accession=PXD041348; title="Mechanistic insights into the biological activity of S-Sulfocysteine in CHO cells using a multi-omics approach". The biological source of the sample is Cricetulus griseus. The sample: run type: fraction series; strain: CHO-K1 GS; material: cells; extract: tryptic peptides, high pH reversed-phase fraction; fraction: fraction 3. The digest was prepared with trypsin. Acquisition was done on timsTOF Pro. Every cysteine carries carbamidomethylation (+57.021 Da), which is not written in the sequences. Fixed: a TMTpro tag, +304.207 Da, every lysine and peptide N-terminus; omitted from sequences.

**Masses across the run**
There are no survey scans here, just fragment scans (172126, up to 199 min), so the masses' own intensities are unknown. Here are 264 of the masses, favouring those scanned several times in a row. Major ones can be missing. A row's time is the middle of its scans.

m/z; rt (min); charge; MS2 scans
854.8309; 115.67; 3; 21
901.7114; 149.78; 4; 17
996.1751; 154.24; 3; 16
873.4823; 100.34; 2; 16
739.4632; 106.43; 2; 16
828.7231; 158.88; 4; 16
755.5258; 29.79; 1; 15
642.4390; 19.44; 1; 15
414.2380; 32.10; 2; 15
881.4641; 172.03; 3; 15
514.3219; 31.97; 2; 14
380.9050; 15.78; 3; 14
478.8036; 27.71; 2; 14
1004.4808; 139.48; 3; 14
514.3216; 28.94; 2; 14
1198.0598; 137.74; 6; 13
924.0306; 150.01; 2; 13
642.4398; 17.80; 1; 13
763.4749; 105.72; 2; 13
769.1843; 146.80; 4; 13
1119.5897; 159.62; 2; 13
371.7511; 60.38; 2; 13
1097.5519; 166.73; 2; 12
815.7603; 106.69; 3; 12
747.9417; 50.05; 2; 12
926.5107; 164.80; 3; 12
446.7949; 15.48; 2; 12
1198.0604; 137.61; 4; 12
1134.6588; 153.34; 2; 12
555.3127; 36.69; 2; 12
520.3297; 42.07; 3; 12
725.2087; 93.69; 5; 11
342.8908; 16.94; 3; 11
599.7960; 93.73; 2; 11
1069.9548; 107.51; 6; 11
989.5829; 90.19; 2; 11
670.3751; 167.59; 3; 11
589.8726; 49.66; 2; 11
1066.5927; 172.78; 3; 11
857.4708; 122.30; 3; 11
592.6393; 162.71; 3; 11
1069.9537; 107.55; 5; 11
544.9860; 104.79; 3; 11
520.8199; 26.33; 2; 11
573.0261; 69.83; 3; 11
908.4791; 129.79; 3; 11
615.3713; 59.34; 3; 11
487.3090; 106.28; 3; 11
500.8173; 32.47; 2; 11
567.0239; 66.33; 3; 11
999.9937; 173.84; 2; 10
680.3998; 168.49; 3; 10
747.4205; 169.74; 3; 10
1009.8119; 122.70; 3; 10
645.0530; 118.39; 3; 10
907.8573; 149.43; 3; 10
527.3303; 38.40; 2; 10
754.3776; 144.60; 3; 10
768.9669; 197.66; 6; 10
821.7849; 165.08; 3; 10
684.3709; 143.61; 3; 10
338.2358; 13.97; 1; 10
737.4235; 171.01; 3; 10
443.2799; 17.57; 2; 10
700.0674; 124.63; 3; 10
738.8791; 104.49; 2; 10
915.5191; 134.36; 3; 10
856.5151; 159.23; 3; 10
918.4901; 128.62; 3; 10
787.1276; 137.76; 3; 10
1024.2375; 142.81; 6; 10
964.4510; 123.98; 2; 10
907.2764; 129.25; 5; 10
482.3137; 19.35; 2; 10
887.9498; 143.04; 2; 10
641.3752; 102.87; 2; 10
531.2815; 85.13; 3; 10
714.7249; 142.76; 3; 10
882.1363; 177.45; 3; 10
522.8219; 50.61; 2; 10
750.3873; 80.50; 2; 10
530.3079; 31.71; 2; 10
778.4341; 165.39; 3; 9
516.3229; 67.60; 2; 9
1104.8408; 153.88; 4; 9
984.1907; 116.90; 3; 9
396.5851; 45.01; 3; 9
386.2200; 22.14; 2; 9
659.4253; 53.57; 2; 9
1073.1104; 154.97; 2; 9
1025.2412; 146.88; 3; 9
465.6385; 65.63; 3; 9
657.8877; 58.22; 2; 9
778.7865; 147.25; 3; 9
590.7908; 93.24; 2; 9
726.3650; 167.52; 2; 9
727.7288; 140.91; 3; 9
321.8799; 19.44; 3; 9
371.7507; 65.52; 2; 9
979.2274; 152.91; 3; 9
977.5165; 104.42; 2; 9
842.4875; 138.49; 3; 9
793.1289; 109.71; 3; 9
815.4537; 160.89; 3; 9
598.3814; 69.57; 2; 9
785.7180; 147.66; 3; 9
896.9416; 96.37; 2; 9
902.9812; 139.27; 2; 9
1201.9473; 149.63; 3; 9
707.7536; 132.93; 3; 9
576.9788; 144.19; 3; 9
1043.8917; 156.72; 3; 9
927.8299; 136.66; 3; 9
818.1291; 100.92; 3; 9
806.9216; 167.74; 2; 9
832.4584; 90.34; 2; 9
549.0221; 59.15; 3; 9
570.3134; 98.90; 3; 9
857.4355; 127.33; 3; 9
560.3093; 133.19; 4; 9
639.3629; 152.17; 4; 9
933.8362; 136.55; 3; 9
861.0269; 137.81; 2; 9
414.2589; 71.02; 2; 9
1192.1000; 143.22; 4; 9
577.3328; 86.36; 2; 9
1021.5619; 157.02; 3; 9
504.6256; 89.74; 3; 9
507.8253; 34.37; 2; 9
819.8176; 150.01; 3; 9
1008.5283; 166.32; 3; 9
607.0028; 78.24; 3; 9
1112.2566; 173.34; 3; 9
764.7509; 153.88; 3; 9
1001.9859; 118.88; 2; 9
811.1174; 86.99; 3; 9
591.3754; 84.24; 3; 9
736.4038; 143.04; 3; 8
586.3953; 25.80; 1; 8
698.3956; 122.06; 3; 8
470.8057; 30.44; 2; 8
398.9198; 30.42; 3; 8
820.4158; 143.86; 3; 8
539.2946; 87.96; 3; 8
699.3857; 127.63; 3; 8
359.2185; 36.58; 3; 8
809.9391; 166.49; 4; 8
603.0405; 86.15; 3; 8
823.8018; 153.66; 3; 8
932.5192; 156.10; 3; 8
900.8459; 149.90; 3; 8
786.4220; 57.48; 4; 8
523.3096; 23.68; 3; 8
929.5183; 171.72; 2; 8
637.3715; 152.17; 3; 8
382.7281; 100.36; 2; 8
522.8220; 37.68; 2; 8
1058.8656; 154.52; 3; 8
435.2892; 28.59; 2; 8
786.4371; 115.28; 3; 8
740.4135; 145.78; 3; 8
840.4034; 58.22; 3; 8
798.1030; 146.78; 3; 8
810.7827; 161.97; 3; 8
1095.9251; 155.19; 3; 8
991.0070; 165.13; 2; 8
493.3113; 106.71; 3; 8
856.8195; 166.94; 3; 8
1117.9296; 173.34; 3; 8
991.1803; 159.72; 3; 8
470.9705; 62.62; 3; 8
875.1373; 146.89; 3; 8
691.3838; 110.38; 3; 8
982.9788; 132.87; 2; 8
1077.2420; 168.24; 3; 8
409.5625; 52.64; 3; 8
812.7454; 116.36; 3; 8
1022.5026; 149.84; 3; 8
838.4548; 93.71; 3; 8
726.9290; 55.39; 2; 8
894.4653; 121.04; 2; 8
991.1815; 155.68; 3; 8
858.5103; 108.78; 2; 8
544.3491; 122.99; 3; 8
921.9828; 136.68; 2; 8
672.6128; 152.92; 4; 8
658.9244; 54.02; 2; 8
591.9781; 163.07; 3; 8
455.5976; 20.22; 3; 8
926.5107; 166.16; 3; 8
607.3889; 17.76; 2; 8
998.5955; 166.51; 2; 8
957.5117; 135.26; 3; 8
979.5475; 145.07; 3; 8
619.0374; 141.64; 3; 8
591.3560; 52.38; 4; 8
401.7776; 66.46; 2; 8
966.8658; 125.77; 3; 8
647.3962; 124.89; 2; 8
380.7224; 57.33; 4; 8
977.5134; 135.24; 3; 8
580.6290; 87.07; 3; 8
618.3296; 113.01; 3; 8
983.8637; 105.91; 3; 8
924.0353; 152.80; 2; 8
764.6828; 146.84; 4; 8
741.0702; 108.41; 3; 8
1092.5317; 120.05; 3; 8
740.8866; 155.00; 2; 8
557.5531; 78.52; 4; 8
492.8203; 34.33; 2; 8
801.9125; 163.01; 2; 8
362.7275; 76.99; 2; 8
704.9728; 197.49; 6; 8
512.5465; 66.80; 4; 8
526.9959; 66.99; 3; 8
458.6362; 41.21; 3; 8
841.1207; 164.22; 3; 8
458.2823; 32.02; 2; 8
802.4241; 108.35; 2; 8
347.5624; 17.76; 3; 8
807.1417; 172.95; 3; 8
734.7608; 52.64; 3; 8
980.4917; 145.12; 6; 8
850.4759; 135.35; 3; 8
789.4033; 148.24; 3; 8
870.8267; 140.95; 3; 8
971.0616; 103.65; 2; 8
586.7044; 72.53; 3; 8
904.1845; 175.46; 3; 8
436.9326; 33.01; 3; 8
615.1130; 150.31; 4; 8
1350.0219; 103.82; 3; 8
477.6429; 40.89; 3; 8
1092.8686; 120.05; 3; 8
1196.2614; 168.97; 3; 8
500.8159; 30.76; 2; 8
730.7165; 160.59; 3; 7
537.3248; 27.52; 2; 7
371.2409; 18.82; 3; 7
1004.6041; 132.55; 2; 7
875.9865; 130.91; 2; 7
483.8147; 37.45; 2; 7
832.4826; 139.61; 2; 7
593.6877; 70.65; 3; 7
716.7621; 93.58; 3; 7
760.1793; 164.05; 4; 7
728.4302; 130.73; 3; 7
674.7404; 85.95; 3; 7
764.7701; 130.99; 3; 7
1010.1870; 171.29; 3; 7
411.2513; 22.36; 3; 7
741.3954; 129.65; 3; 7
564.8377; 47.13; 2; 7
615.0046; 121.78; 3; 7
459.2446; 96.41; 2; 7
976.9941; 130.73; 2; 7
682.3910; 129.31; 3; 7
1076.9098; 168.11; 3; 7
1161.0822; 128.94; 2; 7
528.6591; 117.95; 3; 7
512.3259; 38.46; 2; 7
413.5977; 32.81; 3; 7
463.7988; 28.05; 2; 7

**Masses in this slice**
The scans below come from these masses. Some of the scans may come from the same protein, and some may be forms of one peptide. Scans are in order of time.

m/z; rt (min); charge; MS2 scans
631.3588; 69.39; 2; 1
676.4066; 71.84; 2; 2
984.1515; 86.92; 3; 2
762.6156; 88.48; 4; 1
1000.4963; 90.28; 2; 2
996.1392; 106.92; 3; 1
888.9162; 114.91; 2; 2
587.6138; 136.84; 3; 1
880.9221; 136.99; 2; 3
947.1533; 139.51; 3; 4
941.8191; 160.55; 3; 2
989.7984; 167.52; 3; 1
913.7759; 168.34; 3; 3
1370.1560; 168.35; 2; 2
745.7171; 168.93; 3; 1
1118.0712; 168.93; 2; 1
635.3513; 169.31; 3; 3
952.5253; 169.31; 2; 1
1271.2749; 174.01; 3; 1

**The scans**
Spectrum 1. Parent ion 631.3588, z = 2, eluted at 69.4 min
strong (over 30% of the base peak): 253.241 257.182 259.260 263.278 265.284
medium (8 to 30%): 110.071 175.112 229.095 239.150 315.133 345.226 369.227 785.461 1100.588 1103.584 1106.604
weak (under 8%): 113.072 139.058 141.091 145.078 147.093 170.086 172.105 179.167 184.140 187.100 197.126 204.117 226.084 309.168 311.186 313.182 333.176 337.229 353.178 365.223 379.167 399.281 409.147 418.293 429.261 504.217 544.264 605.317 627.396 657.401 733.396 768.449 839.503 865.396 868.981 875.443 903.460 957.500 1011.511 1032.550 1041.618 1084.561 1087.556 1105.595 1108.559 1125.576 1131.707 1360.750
Identified fragments:
ion	m/z
y7	785.461
y3	345.226
b3	605.317
y6	657.401
y7-NH3	768.449
Match: GDQIAQLGR - 90%
Protein: Cathepsin Z (ctsz, Q9EPP7)

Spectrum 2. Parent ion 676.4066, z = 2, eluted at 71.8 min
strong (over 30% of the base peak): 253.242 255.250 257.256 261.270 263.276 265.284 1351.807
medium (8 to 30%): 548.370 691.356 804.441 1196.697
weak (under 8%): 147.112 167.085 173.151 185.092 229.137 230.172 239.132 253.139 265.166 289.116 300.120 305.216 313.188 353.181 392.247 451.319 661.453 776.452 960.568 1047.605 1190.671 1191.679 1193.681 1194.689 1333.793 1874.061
Identified fragments:
ion	m/z
precursor	1351.807
y2	548.370
b4	691.356
b5	804.441
y3	661.453
b1	392.247
y6	960.568
whole tag	305.216
y1	451.319
Match: SPSDIPK - 40%
Protein: Cathepsin Z (ctsz, Q9EPP7), if the peptide is right

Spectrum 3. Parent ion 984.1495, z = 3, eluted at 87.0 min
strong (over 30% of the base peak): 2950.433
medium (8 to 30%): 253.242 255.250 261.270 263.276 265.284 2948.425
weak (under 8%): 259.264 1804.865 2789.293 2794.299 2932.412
Identified fragments:
ion	m/z
precursor	2950.433
b9	1804.865
Match: QDCDKFNQCGTCTEFK - 60%
Protein: Cathepsin Z (ctsz, Q9EPP7), if the peptide is right

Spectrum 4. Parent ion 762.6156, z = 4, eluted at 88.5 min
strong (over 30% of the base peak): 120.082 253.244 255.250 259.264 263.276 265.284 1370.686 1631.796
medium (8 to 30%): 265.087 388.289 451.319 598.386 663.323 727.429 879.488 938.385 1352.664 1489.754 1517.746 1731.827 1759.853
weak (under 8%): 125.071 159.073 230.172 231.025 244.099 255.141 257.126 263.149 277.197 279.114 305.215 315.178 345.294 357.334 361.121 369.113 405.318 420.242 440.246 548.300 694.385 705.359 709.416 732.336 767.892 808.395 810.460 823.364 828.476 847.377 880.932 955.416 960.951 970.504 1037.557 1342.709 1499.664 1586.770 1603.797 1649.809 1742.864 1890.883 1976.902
Identified fragments:
ion	m/z
b6	1370.686
b8	1631.796
imm. F	120.082
b7	1517.746
y2	598.386
b3	663.323
b9	1759.853
a7	1489.754
y1	451.319
y3	727.429
b5	938.385
b6-H2O	1352.664
a8	1603.797
y4	828.476
b2	548.300
b1	420.242
y4-H2O	810.460
y3-H2O	709.416
whole tag	305.215
b4	823.364
y5-H2O	970.504
b11	1976.902
Match: DQDCDKFNQCGT[Dehydrated]CTEFK - 65% / DQDCDKFNQCGTCT[Dehydrated]EFK - 25%
Protein: Cathepsin Z (ctsz, Q9EPP7)

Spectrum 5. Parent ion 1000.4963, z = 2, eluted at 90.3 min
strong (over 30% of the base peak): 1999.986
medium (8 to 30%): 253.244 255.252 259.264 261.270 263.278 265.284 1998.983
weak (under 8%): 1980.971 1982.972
Identified fragments:
ion	m/z
precursor	1999.986
Match: FNQCGTCTEFK - 60%
Protein: Cathepsin Z (ctsz, Q9EPP7), if the peptide is right

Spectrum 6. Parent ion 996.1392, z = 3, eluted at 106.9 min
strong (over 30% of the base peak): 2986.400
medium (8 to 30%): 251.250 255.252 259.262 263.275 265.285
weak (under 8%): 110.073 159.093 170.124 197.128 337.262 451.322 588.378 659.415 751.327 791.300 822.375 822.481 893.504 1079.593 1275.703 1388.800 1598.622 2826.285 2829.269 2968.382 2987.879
Identified fragments:
ion	m/z
precursor	2986.400
y8	1275.703
b13	1598.622
imm. W	159.093
y2	588.378
y3	659.415
y9	1388.800
imm. H	110.073
y6	1079.593
b5	822.375
y5	893.504
y4	822.481
y1	451.322
b4	751.327
Match: DCGNAGSCEGGNDLPVWAYAHK - 90%
Protein: Cathepsin Z (ctsz, Q9EPP7)

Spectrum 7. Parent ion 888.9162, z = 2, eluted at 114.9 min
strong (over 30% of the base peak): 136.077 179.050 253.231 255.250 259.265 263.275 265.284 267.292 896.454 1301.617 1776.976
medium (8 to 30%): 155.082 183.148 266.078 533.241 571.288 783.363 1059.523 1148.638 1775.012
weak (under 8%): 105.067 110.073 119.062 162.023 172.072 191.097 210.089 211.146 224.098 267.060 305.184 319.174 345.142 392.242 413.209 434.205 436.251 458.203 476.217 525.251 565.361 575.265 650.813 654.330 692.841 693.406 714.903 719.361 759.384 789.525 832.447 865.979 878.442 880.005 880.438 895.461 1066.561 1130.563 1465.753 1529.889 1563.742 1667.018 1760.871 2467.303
Identified fragments:
ion	m/z
imm. Y	136.077
y1	179.050
b5	896.454
b9	1301.617
b4	783.363
y5	533.241
b6	1059.523
y2	266.078
b3	654.330
b1	436.251
y4	476.217
y4-H2O	458.203
b7	1130.563
b5-H2O	878.442
b7-CH4SO	1066.561
Match: MM[Oxidation]AEIYANGPISC - 90% / M[Oxidation]MAEIYANGPISC - 5%
Protein: Cathepsin Z (ctsz, Q9EPP7)

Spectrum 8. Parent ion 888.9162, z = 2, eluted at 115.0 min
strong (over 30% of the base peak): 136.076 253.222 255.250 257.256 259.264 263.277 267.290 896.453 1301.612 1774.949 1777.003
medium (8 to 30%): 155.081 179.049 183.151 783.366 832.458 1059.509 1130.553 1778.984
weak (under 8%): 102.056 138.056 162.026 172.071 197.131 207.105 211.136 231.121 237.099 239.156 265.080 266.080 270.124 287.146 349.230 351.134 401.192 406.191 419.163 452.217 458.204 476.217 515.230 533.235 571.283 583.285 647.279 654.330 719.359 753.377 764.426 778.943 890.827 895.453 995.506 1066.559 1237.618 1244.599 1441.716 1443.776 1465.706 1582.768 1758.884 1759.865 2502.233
Same precursor as scan 7 and at about the same time. A modification may sit on another residue here, which would move the fragments between the two sites. Shared peaks include scan 7's b5, b6, b7, b9, y1, y2, y4 and y5.
Identified fragments:
ion	m/z
imm. Y	136.076
b5	896.453
b9	1301.612
b4	783.366
b6	1059.509
y1	179.049
b7	1130.553
b5-CH4SO	832.458
y5	533.235
y2	266.080
y4	476.217
b3	654.330
imm. E	102.056
y6	647.279
b9-CH4SO	1237.618
y4-H2O	458.204
b8	1244.599
b7-CH4SO	1066.559
y5-H2O	515.230
b2	583.285
Match: M[Oxidation]MAEIYANGPISC - 55% / MM[Oxidation]AEIYANGPISC - 45%
Protein: Cathepsin Z (ctsz, Q9EPP7)

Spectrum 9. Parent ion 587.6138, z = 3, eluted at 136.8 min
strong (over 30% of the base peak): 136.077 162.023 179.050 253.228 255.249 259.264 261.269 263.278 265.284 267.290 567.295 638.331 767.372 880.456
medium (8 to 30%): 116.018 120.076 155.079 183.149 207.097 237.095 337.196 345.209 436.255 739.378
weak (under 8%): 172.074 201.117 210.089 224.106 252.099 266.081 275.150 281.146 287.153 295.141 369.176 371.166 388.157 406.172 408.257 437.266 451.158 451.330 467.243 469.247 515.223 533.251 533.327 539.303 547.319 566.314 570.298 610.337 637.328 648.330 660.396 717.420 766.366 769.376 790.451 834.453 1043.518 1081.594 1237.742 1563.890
Against scan 7, the neutral mass is about 16.00 Da lighter. The peaks in common include that scan's b1, y1 and y2. Shifted by that mass: that scan's b3 to 638.331, b4 to 767.372, b5 to 880.456, b6 to 1043.518.
Identified fragments:
ion	m/z
imm. Y	136.077
b4	767.372
y1	179.050
b5	880.456
b2	567.295
b3	638.331
b1	436.255
a4	739.378
a1	408.257
a3	610.337
y2	266.081
a2	539.303
b6	1043.518
int. YANG	406.172
y5-H2O	515.223
Match: MMAEIYANGPISC - 99%
Protein: Cathepsin Z (ctsz, Q9EPP7)

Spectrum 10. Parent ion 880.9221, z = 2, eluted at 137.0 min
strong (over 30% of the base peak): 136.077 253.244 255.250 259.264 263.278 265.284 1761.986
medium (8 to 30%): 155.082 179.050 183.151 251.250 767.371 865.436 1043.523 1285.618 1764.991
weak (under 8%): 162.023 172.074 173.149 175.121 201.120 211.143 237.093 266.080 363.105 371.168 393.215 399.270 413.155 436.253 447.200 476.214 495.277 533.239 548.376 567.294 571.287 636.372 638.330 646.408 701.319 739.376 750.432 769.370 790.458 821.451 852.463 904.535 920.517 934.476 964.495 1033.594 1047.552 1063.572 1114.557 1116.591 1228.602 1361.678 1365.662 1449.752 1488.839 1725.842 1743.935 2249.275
Same neutral mass as scan 9, in a different charge state and at about the same time. Shared peaks include scan 9's b1, b2, b3, b4, b6, y1 and y2.
Identified fragments:
ion	m/z
imm. Y	136.077
b4	767.371
b9	1285.618
y1	179.050
b6	1043.523
b7	1114.557
y4	476.214
b3	638.330
b8	1228.602
y5	533.239
b2	567.294
y2	266.080
a4	739.376
b1	436.253
b10-NH3	1365.662
Match: MMAEIYANGPISC - 99%
Protein: Cathepsin Z (ctsz, Q9EPP7)

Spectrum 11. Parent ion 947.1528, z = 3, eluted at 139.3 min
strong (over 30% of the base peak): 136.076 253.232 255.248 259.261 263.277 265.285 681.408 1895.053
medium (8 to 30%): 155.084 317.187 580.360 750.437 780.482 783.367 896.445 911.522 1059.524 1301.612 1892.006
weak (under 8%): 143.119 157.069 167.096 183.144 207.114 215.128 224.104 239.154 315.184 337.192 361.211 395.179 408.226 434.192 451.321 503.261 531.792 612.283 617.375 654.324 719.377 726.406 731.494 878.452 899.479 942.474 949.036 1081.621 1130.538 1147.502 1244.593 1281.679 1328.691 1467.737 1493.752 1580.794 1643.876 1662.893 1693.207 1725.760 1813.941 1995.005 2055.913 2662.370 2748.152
Relative to scan 7, the neutral mass is about 1062.62 Da heavier. The peaks in common include scan 7's b3, b4, b5, b6, b7 and b9. Moved by the same mass: scan 7's y2 to 1328.691 (y9 here).
Identified fragments:
ion	m/z
y3	681.408
imm. Y	136.076
y5	911.522
y4	780.482
b9	1301.612
y2	580.360
b4	783.367
b5	896.445
b6	1059.524
y7	1081.621
b12-H2O	1580.794
b3	654.324
b5-H2O	878.452
y1	451.321
b11-H2O	1493.752
b8	1244.593
b7	1130.538
y9	1328.691
Match: M[Oxidation]MAEIYANGPISCGIMVTEK - 65% / MM[Oxidation]AEIYANGPISCGIMVTEK - 35%
Protein: Cathepsin Z (ctsz, Q9EPP7)

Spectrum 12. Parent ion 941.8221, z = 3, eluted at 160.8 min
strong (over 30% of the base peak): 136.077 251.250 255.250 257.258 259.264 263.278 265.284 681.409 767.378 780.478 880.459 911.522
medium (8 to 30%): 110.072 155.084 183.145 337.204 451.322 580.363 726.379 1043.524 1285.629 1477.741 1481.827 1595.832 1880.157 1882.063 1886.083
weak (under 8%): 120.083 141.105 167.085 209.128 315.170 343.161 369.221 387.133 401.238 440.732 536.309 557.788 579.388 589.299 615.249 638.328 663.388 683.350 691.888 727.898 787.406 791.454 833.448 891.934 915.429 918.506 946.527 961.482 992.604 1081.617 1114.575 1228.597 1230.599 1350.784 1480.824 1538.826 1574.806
Relative to scan 10, the neutral mass is about 1062.61 Da heavier. Recurring here: that scan's b3, b4, b6, b7, b8 and b9. Moved by the same mass: scan 10's y4 to 1538.826 (y11 here), y5 to 1595.832 (y12 here).
Identified fragments:
ion	m/z
imm. Y	136.077
y3	681.409
b5	880.459
y5	911.522
b4	767.378
y4	780.478
b9	1285.629
b6	1043.524
y2	580.363
b11-H2O	1477.741
y1	451.322
y12	1595.832
b8	1228.597
y11	1538.826
y7	1081.617
y3-H2O	663.388
b7	1114.575
b3	638.328
Match: MMAEIYANGPISCGIMVTEK - 99%
Protein: Cathepsin Z (ctsz, Q9EPP7)

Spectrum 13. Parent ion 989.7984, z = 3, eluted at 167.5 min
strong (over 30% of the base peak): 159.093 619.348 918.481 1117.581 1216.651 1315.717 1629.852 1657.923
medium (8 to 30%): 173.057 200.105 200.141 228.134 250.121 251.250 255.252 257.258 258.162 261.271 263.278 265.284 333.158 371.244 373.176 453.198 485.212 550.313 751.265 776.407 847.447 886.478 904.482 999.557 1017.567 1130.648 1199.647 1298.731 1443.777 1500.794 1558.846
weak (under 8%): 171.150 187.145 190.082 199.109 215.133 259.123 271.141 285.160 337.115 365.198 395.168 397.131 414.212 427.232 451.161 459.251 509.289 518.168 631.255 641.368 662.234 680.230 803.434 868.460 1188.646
Identified fragments:
ion	m/z
b13	1657.923
imm. W	159.093
b3	619.348
b7-H2O	999.557
b6-H2O	886.478
b8	1130.648
b10-H2O	1298.731
b6	904.482
b7	1017.567
b12	1558.846
y2-NH3	173.057
y8	751.265
y7	680.230
y2	190.082
b5	803.434
y5-H2O	518.168
Match: GAWPSTLLSVQNVIDCGNAGSCEGGN - 90%
Protein: Cathepsin Z (ctsz, Q9EPP7)

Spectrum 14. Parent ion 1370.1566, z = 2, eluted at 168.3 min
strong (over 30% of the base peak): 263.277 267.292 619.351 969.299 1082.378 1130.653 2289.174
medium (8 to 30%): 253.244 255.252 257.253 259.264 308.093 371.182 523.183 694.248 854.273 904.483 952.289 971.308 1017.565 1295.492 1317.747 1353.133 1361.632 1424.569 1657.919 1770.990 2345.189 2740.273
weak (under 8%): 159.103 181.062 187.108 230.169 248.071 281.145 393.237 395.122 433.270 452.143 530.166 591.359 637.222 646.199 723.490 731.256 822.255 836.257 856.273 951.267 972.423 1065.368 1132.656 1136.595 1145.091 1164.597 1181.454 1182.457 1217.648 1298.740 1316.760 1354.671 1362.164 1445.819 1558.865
Compared with scan 13, the neutral mass is about 228.07 Da lighter. Shared peaks include that scan's b3, b6, b7, b8, b12 and b13. Moved by the same mass: scan 13's y8 to 523.183 (y5 here).
Identified fragments:
ion	m/z
b3	619.351
y9	969.299
y10	1082.378
b8	1130.653
y7	694.248
b7	1017.565
y5	523.183
y8	854.273
y2	308.093
b20	2345.189
y9-NH3	952.289
precursor-NH3(2+)	1361.632
b13	1657.919
y12	1295.492
b14	1770.990
b6	904.483
y10-NH3	1065.368
int. SV	187.108
b10-H2O	1298.740
y11 iso1	1182.457
y11	1181.454
b12	1558.865
y3	395.122
b2	433.270
y4	452.143
y8-H2O	836.257
int. SC	248.071
y6	637.222
b10	1316.760
a3	591.359
Match: GAWPSTLLSVQNVIDCGNAGSCE - 99%
Protein: Cathepsin Z (ctsz, Q9EPP7)

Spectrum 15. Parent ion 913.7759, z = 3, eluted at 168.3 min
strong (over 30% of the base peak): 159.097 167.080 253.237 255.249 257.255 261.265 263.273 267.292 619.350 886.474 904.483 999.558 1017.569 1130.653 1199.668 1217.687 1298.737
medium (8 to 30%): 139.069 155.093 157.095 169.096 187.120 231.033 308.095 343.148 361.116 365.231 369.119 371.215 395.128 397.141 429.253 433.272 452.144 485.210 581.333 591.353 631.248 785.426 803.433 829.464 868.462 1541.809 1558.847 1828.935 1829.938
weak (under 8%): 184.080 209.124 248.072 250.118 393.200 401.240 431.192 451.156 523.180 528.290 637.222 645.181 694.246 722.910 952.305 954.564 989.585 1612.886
Same neutral mass as scan 14, in a different charge state and at about the same time. The peaks in common include scan 14's b8, b12, y2, y3, y4, y5, y6 and y7.
Identified fragments:
ion	m/z
b3	619.350
b6-H2O	886.474
b6	904.483
b7-H2O	999.558
b7	1017.569
b9	1217.687
b8	1130.653
b9-H2O	1199.668
b10-H2O	1298.737
b12	1558.847
b5	803.433
y3	395.128
y2	308.095
a3	591.353
b5-H2O	785.426
b2	433.272
b12-NH3	1541.809
y4	452.144
int. SC	248.072
y5	523.180
y7	694.246
y6	637.222
Match: GAWPSTLLSVQNVIDCGNAGSCE - 99%
Protein: Cathepsin Z (ctsz, Q9EPP7)

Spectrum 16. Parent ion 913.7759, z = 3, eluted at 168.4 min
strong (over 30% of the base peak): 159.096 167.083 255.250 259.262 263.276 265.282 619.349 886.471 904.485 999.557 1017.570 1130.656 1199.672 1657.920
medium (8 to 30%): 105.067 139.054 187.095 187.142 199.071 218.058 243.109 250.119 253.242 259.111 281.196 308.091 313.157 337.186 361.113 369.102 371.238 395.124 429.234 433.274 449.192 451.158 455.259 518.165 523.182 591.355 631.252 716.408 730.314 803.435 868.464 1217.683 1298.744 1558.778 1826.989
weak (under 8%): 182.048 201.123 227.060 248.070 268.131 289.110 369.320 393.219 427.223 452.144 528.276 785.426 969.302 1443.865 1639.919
Same precursor as scan 15 and at about the same time. Recurring here: that scan's b6, b7, b8, b9, y2, y3, y4 and y5.
Identified fragments:
ion	m/z
b3	619.349
b6-H2O	886.471
b7	1017.570
b6	904.485
b13	1657.920
b7-H2O	999.557
b8	1130.656
b9-H2O	1199.672
b9	1217.683
b10-H2O	1298.744
y3	395.124
b5	803.435
int. QN	243.109
a3	591.355
y2	308.091
b2	433.274
b4	716.408
int. CG	218.058
y5	523.182
int. QNVI	455.259
int. LS	201.123
y4	452.144
int. SC	248.070
y9	969.302
b13-H2O	1639.919
b5-H2O	785.426
Match: GAWPSTLLSVQNVIDCGNAGSCE - 99%
Protein: Cathepsin Z (ctsz, Q9EPP7)

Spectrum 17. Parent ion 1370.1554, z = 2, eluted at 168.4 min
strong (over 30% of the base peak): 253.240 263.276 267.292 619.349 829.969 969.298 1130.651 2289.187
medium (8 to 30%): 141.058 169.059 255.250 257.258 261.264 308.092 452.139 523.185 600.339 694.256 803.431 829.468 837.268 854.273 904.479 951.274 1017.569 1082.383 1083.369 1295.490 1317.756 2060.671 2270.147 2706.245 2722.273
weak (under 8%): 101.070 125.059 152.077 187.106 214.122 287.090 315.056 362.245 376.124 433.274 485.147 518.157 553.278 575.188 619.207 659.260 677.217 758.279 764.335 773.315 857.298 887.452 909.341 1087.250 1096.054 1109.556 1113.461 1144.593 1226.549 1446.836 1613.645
The same precursor as scan 14 and at about the same time. Recurring here: that scan's y2, y4, y5, y7, y8, y9, y10 and y12.
Identified fragments:
ion	m/z
b3	619.349
b8	1130.651
y9	969.298
y10	1082.383
b7	1017.569
b6	904.479
y4	452.139
b5	803.431
y7	694.256
y2	308.092
y5	523.185
b19-H2O	2270.147
y8	854.273
y12	1295.490
b2	433.274
y6-H2O	619.207
int. SV	187.106
imm. Q	101.070
y7-NH3	677.217
int. AGSC	376.124
Match: GAWPSTLLSVQNVIDCGNAGSCE - 99%
Protein: Cathepsin Z (ctsz, Q9EPP7)

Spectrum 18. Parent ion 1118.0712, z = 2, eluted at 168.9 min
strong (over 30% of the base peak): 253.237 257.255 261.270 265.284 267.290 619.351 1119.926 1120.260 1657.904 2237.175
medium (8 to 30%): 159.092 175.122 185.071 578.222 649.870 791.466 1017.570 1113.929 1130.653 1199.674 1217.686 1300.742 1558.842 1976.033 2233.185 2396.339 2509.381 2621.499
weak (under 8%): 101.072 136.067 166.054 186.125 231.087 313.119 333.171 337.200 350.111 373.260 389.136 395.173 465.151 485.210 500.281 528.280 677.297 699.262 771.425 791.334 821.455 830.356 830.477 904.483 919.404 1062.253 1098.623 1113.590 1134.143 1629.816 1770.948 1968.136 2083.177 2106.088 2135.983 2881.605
Against scan 17, the neutral mass is about 504.17 Da lighter. Recurring here: that scan's b3, b6, b7 and b8. Moved by the same mass: that scan's y8 to 350.111 (y3 here), y10 to 578.222 (y5 here), y12 to 791.334 (y7 here).
Identified fragments:
ion	m/z
b13	1657.904
b3	619.351
b8	1130.653
y5	578.222
b9-H2O	1199.674
b12	1558.842
imm. W	159.092
b7	1017.570
b9	1217.686
y8	919.404
y7	791.334
imm. Q	101.072
b6	904.483
y6	677.297
y3	350.111
Match: GAWPSTLLSVQNVIDCGN - 99%
Protein: Cathepsin Z (ctsz, Q9EPP7)

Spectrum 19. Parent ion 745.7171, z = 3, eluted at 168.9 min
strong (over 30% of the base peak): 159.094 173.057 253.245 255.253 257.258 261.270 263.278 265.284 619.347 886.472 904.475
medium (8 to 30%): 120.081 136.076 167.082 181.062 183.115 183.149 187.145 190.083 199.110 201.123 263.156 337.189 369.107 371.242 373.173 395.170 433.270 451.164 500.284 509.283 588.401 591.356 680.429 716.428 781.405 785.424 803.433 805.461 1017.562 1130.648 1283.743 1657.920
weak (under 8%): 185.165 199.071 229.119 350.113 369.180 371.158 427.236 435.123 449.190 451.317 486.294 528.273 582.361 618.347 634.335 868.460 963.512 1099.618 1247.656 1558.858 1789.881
Same neutral mass as scan 18, in a different charge state and at about the same time. Shared peaks include scan 18's b3, b6, b7, b8, b12, b13 and y3.
Identified fragments:
ion	m/z
imm. W	159.094
b3	619.347
b6-H2O	886.472
b6	904.475
y2-NH3	173.057
b2	433.270
a3	591.356
b5-H2O	785.424
b7	1017.562
b5	803.433
b13	1657.920
y2	190.083
b8	1130.648
y3	350.113
b12	1558.858
Match: GAWPSTLLSVQNVIDCGN - 99%
Protein: Cathepsin Z (ctsz, Q9EPP7)

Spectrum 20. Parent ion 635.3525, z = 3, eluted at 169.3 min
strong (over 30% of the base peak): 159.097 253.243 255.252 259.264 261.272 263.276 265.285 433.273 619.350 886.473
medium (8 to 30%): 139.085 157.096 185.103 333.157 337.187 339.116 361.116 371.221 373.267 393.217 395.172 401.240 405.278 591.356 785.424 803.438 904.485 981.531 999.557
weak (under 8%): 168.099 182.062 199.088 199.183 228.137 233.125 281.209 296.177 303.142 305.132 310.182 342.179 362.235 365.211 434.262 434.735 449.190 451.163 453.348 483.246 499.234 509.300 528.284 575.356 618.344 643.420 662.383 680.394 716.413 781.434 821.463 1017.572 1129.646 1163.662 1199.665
Against scan 18, this peptide measures about 331.09 Da lighter. The peaks in common include that scan's b3, b6 and b7.
Identified fragments:
ion	m/z
b3	619.350
b2	433.273
b6-H2O	886.473
b6	904.485
a3	591.356
b5-H2O	785.424
b7-H2O	999.557
a2	405.278
b5	803.438
b1	362.235
b9-H2O	1199.665
int. VQN	342.179
b7	1017.572
b4	716.413
Match: GAWPSTLLSVQNVID - 99%
Protein: Cathepsin Z (ctsz, Q9EPP7)

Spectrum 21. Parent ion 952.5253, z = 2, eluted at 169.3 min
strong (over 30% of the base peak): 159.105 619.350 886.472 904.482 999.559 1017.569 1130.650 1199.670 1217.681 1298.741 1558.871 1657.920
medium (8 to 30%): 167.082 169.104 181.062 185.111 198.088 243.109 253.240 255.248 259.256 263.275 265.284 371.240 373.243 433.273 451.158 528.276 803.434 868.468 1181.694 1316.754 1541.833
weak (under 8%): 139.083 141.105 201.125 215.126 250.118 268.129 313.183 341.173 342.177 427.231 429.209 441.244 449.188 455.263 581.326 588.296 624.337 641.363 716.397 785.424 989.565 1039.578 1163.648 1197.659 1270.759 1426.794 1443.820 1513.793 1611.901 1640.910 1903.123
The same neutral mass as scan 20, at another charge and at about the same time. Recurring here: scan 20's b2, b3, b4, b5, b6 and b7.
Identified fragments:
ion	m/z
b13	1657.920
b8	1130.650
b7	1017.569
b3	619.350
b9-H2O	1199.670
b7-H2O	999.559
b10-H2O	1298.741
b9	1217.681
b6-H2O	886.472
b6	904.482
b5	803.434
b10	1316.754
int. QN	243.109
b2	433.273
b12-NH3	1541.833
int. VQN	342.177
a7	989.565
int. LS	201.125
b5-H2O	785.424
b11-H2O	1426.794
y5	588.296
int. QNVI	455.263
int. SVQN	429.209
b4	716.397
int. VQNV	441.244
Match: GAWPSTLLSVQNVID - 99%
Protein: Cathepsin Z (ctsz, Q9EPP7)

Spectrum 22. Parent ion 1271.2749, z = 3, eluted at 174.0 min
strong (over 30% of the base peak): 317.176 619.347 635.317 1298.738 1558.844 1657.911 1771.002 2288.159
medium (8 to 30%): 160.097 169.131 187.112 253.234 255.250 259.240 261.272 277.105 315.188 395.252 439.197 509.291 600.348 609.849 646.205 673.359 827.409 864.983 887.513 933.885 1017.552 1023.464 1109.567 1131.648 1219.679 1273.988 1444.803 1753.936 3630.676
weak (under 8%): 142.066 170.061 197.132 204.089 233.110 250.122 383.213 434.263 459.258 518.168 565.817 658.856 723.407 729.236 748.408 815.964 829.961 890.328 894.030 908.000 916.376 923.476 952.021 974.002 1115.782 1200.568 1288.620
Against scan 13, the neutral mass is about 844.43 Da heavier. Recurring here: scan 13's b3, b7, b12 and b13.
Identified fragments:
ion	m/z
b13	1657.911
y5	635.317
b10-H2O	1298.738
b12	1558.844
b3	619.347
b19	2288.159
b14	1771.002
b32	3630.676
y3	439.197
b11	1444.803
b14-NH3	1753.936
b7	1017.552
y6	748.408
Match: GAWPSTLLSVQNVIDCGNAGSCEGGNDLPVWAY - 90%
Protein: Cathepsin Z (ctsz, Q9EPP7)

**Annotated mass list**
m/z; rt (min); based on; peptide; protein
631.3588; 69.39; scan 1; GDQIAQLGR; ctsz
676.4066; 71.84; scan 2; SPSDIPK (only a guess); ctsz, if the peptide is right
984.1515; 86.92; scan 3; QDCDKFNQCGTCTEFK (uncertain); ctsz, if the peptide is right
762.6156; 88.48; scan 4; DQDCDKFNQCGT[Dehydrated]CTEFK (site uncertain); ctsz
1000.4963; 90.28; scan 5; FNQCGTCTEFK (uncertain); ctsz, if the peptide is right
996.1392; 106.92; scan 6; DCGNAGSCEGGNDLPVWAYAHK; ctsz
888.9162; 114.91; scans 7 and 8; MM[Oxidation]AEIYANGPISC (site uncertain); ctsz
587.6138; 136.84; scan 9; MMAEIYANGPISC; ctsz
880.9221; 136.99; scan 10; MMAEIYANGPISC; ctsz
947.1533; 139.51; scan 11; M[Oxidation]MAEIYANGPISCGIMVTEK (site uncertain); ctsz
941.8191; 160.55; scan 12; MMAEIYANGPISCGIMVTEK; ctsz
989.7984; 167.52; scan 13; GAWPSTLLSVQNVIDCGNAGSCEGGN; ctsz
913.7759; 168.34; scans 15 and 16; GAWPSTLLSVQNVIDCGNAGSCE; ctsz
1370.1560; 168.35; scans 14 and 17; GAWPSTLLSVQNVIDCGNAGSCE; ctsz
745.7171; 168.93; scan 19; GAWPSTLLSVQNVIDCGN; ctsz
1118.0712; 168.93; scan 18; GAWPSTLLSVQNVIDCGN; ctsz
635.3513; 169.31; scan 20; GAWPSTLLSVQNVID; ctsz
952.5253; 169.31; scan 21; GAWPSTLLSVQNVID; ctsz
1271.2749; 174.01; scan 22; GAWPSTLLSVQNVIDCGNAGSCEGGNDLPVWAY; ctsz

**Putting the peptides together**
- Scans 1, 4, 6, 7, 8, 9, 10, 11, 12, 13, 14, 15, 16, 17, 18, 19, 20, 21 and 22: 10 peptides of Cathepsin Z (ctsz, Q9EPP7). These scans cover residues 41-49, 113-148, 163-179 and 204-223 of its 306 residues. Scans 2, 3 and 5 may belong here too.